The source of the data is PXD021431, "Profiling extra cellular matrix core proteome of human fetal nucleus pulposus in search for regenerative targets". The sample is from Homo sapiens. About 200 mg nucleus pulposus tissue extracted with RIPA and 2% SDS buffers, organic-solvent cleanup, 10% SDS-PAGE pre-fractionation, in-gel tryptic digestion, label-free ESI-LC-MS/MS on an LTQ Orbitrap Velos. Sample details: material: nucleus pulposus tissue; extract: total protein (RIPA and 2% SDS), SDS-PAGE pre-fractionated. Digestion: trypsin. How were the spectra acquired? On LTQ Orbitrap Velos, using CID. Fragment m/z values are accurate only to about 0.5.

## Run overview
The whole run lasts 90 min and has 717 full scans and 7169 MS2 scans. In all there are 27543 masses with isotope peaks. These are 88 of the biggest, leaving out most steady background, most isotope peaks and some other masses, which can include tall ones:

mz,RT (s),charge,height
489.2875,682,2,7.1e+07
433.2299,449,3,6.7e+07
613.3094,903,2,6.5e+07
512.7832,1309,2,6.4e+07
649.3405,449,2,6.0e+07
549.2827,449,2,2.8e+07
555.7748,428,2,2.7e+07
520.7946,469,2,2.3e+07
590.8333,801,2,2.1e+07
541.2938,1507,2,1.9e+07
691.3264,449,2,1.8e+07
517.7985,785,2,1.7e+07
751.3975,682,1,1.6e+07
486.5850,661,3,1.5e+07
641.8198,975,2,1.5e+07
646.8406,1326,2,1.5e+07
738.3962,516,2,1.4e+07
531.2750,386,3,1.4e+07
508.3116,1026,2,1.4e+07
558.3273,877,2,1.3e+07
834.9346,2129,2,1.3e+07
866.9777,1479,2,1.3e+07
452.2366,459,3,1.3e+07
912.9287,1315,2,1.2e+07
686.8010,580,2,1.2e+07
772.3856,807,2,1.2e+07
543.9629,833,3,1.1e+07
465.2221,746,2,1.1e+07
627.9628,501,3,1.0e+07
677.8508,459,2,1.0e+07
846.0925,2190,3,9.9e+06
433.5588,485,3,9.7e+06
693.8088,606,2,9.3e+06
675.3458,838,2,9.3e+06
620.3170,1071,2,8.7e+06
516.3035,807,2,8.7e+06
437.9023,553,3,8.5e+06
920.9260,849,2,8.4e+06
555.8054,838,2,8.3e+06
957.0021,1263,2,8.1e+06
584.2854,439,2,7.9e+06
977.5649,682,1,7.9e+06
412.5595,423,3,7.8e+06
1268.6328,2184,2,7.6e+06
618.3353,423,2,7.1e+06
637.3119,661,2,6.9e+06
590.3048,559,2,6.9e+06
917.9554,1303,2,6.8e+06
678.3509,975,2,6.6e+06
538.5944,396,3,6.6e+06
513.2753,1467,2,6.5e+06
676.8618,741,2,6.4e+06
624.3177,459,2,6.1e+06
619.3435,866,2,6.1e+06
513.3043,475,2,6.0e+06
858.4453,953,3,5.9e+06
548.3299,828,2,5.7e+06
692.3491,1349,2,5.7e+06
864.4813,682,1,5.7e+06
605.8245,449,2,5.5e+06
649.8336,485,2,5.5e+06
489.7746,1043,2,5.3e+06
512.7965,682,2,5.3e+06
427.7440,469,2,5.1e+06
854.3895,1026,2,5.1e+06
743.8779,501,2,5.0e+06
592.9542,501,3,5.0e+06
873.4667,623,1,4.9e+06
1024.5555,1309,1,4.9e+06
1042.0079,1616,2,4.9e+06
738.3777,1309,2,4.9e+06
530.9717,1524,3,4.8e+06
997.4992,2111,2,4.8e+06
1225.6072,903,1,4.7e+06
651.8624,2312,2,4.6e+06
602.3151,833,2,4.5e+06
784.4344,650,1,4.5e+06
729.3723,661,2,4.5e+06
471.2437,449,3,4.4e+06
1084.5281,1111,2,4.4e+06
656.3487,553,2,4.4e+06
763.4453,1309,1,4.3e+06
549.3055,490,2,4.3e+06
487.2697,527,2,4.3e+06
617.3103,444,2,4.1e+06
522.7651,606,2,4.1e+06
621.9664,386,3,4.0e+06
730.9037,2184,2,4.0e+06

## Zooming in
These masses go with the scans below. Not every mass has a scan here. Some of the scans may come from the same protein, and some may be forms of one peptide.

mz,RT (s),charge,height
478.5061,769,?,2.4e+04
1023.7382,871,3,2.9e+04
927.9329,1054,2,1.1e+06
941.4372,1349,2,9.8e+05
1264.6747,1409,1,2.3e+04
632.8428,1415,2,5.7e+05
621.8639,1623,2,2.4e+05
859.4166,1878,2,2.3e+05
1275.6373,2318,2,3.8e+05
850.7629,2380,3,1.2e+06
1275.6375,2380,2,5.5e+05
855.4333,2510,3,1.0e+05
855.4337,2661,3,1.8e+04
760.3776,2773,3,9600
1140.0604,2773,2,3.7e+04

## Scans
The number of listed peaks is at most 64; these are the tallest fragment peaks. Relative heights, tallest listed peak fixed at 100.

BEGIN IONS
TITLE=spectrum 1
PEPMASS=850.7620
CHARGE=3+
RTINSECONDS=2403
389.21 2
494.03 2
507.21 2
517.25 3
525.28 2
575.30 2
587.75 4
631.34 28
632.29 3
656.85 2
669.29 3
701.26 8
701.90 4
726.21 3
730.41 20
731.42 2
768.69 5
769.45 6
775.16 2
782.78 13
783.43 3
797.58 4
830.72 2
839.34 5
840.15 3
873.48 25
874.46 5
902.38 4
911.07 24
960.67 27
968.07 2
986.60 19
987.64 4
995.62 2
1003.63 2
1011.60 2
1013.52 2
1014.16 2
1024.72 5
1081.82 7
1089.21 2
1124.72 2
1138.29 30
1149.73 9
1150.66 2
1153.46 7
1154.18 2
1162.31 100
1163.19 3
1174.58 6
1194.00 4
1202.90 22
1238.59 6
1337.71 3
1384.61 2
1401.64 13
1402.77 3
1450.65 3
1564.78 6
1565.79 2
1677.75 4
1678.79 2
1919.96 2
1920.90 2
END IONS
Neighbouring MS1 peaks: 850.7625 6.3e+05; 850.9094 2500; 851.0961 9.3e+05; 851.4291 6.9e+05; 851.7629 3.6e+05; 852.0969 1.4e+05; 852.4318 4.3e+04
Possible sequences:
* NIPTVNENLENYYLE[Methyl]VNQLEK: 90%
Protein: Lumican (LUM, P51884)
Peak labels: y19++ (1162.31), b19++ (1138.29), y5+ (631.34), b16++ (960.67), y7+ (873.48), b15++ (911.07), b20++ (1202.90), y6+ (730.41), y8+ (986.60), b12+ (1401.64), b13++ (782.78), y9+ (1149.73), b12++ (701.26), b18++ (1081.82), y12-H2O++ (769.45), b11+ (1238.59), b13+ (1564.78), b14++ (839.34), y7+ isotope (874.46), b14+ (1677.75), y8+ isotope (987.64), b12+ isotope (1402.77), y5+ isotope (632.29), y4+ (517.25), y9+ isotope (1150.66), b13+ isotope (1565.79), y3+ (389.21), b5+ (525.28), y6+ isotope (731.42), y9++ (575.30), b12-NH3+ (1384.61), y8++ (494.03), b16+ (1919.96), b14+ isotope (1678.79), b16+ isotope (1920.90)

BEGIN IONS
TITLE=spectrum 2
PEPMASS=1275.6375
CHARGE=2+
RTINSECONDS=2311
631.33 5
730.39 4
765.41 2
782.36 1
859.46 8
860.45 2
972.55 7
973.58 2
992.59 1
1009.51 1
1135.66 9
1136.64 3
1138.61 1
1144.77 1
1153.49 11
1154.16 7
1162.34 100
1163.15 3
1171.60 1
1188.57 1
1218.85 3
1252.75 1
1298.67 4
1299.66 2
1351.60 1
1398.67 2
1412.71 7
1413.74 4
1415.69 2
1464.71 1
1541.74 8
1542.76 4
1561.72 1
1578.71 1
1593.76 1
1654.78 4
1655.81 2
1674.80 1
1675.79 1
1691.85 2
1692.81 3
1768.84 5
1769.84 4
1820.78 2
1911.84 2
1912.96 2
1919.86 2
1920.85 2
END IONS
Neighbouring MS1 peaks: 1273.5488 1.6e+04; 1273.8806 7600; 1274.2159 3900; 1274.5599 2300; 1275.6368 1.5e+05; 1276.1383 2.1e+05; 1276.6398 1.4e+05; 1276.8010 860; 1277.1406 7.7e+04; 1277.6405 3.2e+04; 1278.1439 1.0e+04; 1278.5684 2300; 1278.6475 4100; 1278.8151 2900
Same neutral mass as scan 1, in a different charge state, but 2 min earlier. A modification may sit on another residue here, which would move the fragments between the two sites. The peaks in common include scan 1's b16+, y5+, y6+ and y19++.
Possible sequences:
* NIPTVNE[Methyl]NLENYYLEVNQLEK: 85%
* none of these: 15%
Protein: Lumican (LUM, P51884)
Peak labels: y19++ (1162.34), y19-H2O++ or y19-NH3++ (1153.49), y9+ (1135.66), y12+ (1541.74), y7+ (859.46), y11+ (1412.71), y8+ (972.55), y14+ (1768.84), y5+ (631.33), y6+ (730.39), y10+ (1298.67), y12+ isotope (1542.76), y13+ (1654.78), y14+ isotope (1769.84), y11+ isotope (1413.74), y9+ isotope (1136.64), y20++ (1218.85), y15+ (1911.84), y13+ isotope (1655.81), b16+ (1919.86), y8+ isotope (973.58), b12+ (1415.69), y15+ isotope (1912.96), b12-NH3+ (1398.67), y7+ isotope (860.45), b14+ (1691.85), b16+ isotope (1920.85), b7-NH3+ (765.41), y10+ isotope (1299.66), b10+ (1138.61), b7+ (782.36), b9+ (1009.51), b13+ (1578.71), b14-NH3+ (1674.80), b14-NH3+ isotope (1675.79), b13-NH3+ (1561.72)

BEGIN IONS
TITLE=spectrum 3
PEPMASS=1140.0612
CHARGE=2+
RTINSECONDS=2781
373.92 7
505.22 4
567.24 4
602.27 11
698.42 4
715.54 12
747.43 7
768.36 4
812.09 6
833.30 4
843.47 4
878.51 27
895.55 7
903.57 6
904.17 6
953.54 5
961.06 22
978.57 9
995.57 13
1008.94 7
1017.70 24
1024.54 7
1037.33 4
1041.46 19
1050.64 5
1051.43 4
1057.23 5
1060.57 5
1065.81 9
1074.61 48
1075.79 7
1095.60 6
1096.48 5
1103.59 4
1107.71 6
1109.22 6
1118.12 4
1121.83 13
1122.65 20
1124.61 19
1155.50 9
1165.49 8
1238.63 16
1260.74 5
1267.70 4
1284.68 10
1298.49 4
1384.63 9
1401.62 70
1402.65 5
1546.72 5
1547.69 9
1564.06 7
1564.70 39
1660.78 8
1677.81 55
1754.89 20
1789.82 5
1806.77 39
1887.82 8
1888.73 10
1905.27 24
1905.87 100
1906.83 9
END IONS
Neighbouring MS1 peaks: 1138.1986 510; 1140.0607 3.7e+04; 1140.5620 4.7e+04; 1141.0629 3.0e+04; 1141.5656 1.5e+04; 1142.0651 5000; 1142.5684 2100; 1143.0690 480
Compared with scan 1, the neutral mass is about 271.16 Da lighter. The peaks in common include that scan's b11+, b12+, b13+ and b14+. Moved by the same mass: that scan's y7+ to 602.27 (y5+ here), y8+ to 715.54 (y6+ here), y9+ to 878.51 (y7+ here).
Possible sequences:
* NIPTVNENLENYYLEVNQL: 99%
Protein: Lumican (LUM, P51884)
Peak labels: b16+ (1905.87), b12+ (1401.62), b14+ (1677.81), b13+ (1564.70), b15+ (1806.77), y7+ (878.51), y14+ (1754.89), b10+ (1124.61), y8+ (1041.46), b11+ (1238.63), b9+ (995.57), y6+ (715.54), y5+ (602.27), b16-NH3+ (1888.73), y10+ (1284.68), y9+ (1155.50), b16+ isotope (1906.83), b12-NH3+ (1384.63), b9-NH3+ (978.57), b13-NH3+ (1547.69), b14-NH3+ (1660.78), b16-H2O+ (1887.82), y8-NH3+ (1024.54), b10-NH3+ (1107.71), b15-NH3+ (1789.82), b13-H2O+ (1546.72), b12+ isotope (1402.65), y6-NH3+ (698.42), b7+ (768.36), y10-NH3+ (1267.70)

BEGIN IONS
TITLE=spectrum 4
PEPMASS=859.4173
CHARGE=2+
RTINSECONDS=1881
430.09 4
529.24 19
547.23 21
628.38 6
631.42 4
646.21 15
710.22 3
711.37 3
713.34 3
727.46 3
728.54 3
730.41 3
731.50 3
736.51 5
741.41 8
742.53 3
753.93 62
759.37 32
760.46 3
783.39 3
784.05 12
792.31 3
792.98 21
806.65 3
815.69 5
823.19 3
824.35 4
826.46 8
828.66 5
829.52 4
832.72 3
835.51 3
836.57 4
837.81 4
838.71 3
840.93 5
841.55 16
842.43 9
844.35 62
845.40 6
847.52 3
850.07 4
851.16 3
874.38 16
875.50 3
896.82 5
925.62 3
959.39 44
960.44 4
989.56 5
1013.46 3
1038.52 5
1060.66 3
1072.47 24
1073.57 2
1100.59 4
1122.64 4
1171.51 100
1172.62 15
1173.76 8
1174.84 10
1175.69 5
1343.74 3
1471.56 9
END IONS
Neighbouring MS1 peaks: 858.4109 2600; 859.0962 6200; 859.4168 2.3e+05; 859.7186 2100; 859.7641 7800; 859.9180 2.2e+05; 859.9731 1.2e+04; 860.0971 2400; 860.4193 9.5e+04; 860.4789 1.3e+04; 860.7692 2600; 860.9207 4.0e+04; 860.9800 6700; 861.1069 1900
Possible sequences: no peptide assigned

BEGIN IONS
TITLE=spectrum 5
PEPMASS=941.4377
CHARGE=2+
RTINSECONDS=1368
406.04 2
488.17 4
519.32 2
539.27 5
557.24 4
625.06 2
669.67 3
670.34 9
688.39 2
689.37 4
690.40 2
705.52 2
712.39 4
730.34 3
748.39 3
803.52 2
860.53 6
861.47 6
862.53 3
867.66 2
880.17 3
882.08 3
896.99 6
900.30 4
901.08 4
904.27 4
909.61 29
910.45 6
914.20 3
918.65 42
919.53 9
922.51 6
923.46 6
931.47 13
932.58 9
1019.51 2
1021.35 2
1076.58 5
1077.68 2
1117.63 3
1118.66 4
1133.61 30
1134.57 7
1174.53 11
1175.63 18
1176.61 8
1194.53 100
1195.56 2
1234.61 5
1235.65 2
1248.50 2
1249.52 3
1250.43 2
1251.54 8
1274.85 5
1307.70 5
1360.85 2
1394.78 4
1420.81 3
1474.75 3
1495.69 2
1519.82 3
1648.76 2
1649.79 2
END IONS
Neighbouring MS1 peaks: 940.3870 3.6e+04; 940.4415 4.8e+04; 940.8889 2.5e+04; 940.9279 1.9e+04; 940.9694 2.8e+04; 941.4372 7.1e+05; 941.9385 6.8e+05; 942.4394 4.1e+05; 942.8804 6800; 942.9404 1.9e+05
Possible sequences:
* [Carbamidomethyl]-ISETSLPPDMYEC[Propionamide]LR: 35%
* none of these: 65%
Protein: Lumican (LUM, P51884), if the peptide is right
Peak labels: y9+ (1194.53), b6-H2O+ (670.34), y10+ (1307.70), b5-H2O+ (557.24), b4+ (488.17), y11+ (1394.78), b12+ (1420.81), y12++ (748.39), b6+ (688.39), y9+ isotope (1195.56), y12+ (1495.69)

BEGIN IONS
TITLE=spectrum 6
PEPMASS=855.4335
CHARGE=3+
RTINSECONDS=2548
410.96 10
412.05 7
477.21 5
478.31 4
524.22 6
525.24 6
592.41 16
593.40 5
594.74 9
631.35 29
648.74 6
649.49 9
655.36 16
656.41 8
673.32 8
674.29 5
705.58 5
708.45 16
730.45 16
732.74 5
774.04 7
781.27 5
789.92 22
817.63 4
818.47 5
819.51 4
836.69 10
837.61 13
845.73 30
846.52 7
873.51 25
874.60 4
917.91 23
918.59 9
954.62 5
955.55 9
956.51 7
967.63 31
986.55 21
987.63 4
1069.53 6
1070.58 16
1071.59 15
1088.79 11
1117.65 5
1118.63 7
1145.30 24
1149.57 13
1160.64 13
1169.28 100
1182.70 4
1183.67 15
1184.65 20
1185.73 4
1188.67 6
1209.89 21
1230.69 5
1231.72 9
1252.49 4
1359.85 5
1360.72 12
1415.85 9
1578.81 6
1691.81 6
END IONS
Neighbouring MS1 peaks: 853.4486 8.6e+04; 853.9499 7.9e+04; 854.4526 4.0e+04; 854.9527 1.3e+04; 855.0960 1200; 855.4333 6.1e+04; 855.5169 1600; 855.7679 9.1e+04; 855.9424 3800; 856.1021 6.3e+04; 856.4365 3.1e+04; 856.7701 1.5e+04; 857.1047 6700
Possible sequences:
* NIPTVNE[Methyl]NLENYYLE[Methyl]VNQLEK: 20%
* NIPTVNENLE[Methyl]NYYLE[Methyl]VNQLEK: 20%
* none of these: 60%
Same sequence; the site is what is uncertain.
Protein: Lumican (LUM, P51884), if the peptide is right
Peak labels for the leading candidate: y19++ (1169.28), b16++ (967.63), y5+ (631.35), y7+ (873.51), b19++ (1145.30), b15++ (917.91), b13++ (789.92), y8+ (986.55), b20++ (1209.89), y6+ (730.45), b12++ (708.45), b14-H2O++ (837.61), y9+ (1149.57), b18++ (1088.79), b5+ (525.24), b14+ (1691.81), b13+ (1578.81), y15-H2O++ (954.62), y8+ isotope (987.63), b11+ (1252.49), y7+ isotope (874.60)

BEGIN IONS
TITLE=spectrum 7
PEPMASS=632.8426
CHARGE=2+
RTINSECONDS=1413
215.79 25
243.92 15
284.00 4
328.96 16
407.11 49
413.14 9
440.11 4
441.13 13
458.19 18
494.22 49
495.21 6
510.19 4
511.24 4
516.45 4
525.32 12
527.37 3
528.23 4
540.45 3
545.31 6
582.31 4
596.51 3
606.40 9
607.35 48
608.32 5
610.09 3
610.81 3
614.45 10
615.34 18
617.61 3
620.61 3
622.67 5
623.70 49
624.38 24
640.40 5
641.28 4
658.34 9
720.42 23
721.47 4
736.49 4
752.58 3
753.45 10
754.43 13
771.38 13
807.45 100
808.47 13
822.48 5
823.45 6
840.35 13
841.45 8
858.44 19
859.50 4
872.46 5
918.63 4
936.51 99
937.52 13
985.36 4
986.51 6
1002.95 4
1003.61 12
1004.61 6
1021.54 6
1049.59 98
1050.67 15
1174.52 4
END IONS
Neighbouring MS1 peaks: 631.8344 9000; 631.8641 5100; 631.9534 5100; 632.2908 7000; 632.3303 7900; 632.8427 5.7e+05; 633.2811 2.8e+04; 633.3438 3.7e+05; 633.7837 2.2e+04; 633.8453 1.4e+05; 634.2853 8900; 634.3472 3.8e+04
Possible sequences:
* TNLESILSYPK: 99%
Protein: Plasma protease C1 inhibitor (SERPING1, P05155)
Peak labels: y7+ (807.45), y8+ (936.51), y9+ (1049.59), y4+ (494.22), y3+ (407.11), parent-H2O++ (623.70), y5+ (607.35), y6+ (720.42), b8+ (858.44), b4+ (458.19), y9+ isotope (1050.67), y8+ isotope (937.52), b4-NH3+ (441.13), y7+ isotope (808.47), b8-H2O+ (840.35), b7+ (771.38), b7-NH3+ (754.43), y9++ (525.32), b7-H2O+ (753.45), b6+ (658.34), b8-H2O+ isotope (841.45), b9+ (1021.54), b5+ (545.31), y4+ isotope (495.21), y5+ isotope (608.32), b6-H2O+ (640.40), b5-NH3+ (528.23), y10++ (582.31), b4-H2O+ (440.11), y6+ isotope (721.47), b8+ isotope (859.50)

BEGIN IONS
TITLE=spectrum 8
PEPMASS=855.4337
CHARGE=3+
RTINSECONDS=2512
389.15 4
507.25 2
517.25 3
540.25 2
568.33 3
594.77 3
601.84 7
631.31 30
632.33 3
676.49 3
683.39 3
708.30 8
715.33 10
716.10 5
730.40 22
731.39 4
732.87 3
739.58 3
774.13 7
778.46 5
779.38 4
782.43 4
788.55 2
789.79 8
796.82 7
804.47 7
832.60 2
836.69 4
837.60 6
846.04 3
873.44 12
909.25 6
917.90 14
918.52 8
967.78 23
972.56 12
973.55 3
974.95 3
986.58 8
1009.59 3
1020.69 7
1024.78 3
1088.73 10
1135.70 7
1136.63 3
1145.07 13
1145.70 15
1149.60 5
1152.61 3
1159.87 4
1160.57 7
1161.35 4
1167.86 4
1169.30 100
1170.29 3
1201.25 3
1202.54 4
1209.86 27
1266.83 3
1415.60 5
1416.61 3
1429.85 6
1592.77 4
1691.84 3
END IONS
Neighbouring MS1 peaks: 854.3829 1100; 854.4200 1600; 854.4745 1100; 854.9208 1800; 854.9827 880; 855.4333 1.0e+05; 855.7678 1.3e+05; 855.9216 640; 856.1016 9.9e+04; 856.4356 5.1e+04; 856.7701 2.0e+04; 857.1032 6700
Possible sequences: unassigned

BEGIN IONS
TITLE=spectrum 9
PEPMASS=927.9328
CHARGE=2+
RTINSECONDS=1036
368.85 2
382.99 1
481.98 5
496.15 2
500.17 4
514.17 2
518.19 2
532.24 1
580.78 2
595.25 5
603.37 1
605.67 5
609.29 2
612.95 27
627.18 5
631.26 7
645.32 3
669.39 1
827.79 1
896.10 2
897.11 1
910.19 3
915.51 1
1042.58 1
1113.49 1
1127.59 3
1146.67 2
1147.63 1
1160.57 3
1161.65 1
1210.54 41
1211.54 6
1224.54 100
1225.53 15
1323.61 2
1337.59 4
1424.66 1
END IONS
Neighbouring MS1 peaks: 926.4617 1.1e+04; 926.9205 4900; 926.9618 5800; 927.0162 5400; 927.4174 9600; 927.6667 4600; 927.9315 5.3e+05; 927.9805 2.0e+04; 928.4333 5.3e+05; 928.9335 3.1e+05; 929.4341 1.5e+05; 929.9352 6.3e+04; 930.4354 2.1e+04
Possible sequences:
* ISETSLPPDM[Oxidation]YE[Methyl]C[Propionamide]LR: 80%
* none of these: 20%
Protein: Lumican (LUM, P51884), if the peptide is right
Peak labels: y9+ (1224.54), y9++ (612.95), y9+ isotope (1225.53), b6+ (631.26), b5-H2O+ (500.17), y10+ (1337.59), y8+ (1127.59)

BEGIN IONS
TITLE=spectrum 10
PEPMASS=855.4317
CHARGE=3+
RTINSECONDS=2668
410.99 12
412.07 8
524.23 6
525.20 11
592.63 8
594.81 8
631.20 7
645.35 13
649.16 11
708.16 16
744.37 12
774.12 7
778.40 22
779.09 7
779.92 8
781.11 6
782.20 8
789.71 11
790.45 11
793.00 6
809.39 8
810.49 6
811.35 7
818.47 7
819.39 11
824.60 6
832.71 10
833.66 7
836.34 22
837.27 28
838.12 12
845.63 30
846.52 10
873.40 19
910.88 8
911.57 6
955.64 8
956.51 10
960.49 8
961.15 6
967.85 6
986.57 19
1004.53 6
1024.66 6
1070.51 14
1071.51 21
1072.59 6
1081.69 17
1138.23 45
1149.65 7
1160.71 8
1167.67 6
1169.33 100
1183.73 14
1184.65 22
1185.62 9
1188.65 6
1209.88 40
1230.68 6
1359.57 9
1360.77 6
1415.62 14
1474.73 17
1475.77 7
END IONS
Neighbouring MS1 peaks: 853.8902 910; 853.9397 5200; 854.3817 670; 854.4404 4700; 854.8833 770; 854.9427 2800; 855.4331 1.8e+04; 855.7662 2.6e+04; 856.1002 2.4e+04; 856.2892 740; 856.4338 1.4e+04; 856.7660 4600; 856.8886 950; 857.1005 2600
Relative to scan 1, the neutral mass is about 14.01 Da heavier. Shared peaks include that scan's b5+, b15++, b16++, b18++, b19++, y7+, y8+ and y9+. Shifted by that mass, divided by the ion's charge: that scan's b12+ to 1415.62, b12++ to 708.16, b13++ to 789.71, b20++ to 1209.88, y5+ to 645.35.
Possible sequences:
* NIPTVNE[Methyl]NLENYYLEVNQLE[Methyl]K: 70%
* NIPTVNENLE[Methyl]NYYLEVNQLE[Methyl]K: 5%
* none of these: 25%
Same sequence; the site is what is uncertain.
Protein: Lumican (LUM, P51884), if the peptide is right
Peak labels for the leading candidate: y19++ (1169.33), b19++ (1138.23), b20++ (1209.88), b14-H2O++ (837.27), y12++ (778.40), y8+ (986.57), y7+ (873.40), b18++ (1081.69), b12++ (708.16), b12+ (1415.62), y17++ (1070.51), y5+ (645.35), y6+ (744.37), b13++ (789.71), b5+ (525.20), b15++ (910.88), b16++ (960.49), y9+ (1149.65)

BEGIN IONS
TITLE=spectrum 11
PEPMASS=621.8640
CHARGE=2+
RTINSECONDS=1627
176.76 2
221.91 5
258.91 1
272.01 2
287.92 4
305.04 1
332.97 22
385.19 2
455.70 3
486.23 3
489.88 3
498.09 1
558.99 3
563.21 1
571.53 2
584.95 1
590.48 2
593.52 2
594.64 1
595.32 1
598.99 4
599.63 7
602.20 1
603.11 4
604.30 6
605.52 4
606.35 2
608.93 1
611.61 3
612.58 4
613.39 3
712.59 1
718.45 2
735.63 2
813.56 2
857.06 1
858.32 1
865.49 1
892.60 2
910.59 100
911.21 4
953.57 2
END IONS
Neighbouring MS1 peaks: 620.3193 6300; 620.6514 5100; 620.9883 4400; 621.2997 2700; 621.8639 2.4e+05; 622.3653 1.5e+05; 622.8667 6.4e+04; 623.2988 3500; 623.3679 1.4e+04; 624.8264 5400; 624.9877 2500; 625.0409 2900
Possible sequences:
* [Carbamidomethyl]-FQPTLLTLPR: 70%
* none of these: 30%
Protein: Plasma protease C1 inhibitor (SERPING1, P05155), if the peptide is right
Peak labels: y8+ (910.59), b2+ (332.97), y8++ (455.70), y4+ (486.23), y8-H2O+ (892.60), y7+ (813.56)

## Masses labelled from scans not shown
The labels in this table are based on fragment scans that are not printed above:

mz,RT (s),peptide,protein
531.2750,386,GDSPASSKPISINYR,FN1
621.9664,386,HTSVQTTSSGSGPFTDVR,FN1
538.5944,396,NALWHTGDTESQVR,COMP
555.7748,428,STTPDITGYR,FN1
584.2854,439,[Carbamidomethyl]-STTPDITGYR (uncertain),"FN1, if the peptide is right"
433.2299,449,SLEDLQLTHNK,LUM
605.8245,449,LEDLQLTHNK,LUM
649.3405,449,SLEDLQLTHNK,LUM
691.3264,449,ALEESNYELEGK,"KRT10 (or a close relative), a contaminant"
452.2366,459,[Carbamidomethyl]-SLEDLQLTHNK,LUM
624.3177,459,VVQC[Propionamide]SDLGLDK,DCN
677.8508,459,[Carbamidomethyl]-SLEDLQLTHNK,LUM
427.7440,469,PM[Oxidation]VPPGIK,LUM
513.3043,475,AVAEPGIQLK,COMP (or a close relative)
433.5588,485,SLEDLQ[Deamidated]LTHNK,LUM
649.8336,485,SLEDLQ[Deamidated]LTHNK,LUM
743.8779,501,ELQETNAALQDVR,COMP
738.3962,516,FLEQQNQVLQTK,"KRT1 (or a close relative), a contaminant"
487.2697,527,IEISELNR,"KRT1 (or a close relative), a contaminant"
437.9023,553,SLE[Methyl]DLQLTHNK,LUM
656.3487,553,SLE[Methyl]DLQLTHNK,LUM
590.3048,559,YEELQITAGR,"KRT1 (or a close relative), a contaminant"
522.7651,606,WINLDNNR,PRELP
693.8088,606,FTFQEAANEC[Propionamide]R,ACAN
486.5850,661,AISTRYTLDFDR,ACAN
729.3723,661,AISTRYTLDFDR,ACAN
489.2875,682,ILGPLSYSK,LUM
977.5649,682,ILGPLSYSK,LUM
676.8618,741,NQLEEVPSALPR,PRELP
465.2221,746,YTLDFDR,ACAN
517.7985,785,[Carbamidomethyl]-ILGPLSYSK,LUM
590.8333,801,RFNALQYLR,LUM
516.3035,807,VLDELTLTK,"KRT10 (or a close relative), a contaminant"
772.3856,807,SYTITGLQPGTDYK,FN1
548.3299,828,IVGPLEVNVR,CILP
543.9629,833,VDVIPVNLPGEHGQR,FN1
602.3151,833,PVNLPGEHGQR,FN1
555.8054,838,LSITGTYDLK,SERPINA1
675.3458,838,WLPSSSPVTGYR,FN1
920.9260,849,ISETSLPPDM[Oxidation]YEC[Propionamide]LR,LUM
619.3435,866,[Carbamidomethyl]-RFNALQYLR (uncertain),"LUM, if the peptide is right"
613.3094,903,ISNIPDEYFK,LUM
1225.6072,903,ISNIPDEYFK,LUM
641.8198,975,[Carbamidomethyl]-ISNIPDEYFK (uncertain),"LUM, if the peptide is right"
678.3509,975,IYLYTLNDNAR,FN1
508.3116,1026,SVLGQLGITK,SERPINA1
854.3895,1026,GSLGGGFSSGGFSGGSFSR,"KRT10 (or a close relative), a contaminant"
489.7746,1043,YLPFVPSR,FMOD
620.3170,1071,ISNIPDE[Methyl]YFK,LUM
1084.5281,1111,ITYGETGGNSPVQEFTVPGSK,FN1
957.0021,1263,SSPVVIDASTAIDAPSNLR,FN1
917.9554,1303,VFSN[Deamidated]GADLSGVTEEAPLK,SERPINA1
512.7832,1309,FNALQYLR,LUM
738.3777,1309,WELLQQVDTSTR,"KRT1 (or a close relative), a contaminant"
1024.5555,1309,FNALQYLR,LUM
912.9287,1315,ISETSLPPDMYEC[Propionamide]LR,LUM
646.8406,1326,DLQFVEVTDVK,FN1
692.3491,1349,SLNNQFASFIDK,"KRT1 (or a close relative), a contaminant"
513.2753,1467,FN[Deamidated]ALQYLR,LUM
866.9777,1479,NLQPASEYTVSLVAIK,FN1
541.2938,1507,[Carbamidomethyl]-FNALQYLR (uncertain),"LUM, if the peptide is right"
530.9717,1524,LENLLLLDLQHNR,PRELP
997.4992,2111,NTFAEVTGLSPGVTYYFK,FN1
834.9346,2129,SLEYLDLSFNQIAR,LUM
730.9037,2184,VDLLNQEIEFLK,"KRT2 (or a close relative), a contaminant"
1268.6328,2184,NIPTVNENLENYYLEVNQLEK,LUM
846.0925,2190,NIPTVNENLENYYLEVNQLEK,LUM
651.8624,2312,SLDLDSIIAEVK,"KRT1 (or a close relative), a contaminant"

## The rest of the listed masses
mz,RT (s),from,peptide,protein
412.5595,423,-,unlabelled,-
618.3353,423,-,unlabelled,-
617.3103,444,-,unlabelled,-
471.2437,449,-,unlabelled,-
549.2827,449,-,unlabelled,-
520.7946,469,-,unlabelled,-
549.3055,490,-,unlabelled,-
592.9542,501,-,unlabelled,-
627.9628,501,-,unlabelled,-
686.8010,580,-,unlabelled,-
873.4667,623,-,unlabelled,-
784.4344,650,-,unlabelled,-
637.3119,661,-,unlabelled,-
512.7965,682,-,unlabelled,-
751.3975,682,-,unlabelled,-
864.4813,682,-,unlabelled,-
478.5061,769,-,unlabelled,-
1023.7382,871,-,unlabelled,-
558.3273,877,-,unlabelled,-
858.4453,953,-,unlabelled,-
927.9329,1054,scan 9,ISETSLPPDM[Oxidation]YE[Methyl]C[Propionamide]LR (uncertain),"LUM, if the peptide is right"
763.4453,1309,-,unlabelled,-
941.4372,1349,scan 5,[Carbamidomethyl]-ISETSLPPDMYEC[Propionamide]LR (only a guess),"LUM, if the peptide is right"
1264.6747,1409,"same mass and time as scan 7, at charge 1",TNLESILSYPK,SERPING1
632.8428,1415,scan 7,TNLESILSYPK,SERPING1
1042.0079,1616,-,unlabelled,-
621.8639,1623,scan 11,[Carbamidomethyl]-FQPTLLTLPR (uncertain),"SERPING1, if the peptide is right"
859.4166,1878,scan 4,unlabelled,-
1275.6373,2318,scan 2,NIPTVNE[Methyl]NLENYYLEVNQLEK,LUM
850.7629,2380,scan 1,NIPTVNENLENYYLE[Methyl]VNQLEK,LUM
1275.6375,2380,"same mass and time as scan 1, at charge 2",NIPTVNENLENYYLE[Methyl]VNQLEK,LUM
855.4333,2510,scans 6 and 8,NIPTVNE[Methyl]NLENYYLE[Methyl]VNQLEK (only a guess),"LUM, if the peptide is right"
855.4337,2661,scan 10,NIPTVNE[Methyl]NLENYYLEVNQLE[Methyl]K (uncertain),"LUM, if the peptide is right"
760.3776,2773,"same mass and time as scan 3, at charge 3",NIPTVNENLENYYLEVNQL,LUM
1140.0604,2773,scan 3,NIPTVNENLENYYLEVNQL,LUM

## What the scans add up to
- Scans 1, 2 and 3: 2 peptides of Lumican (LUM, P51884). These scans cover residues 268-288 of its 338 residues. Scans 5, 6, 9 and 10 may belong here too.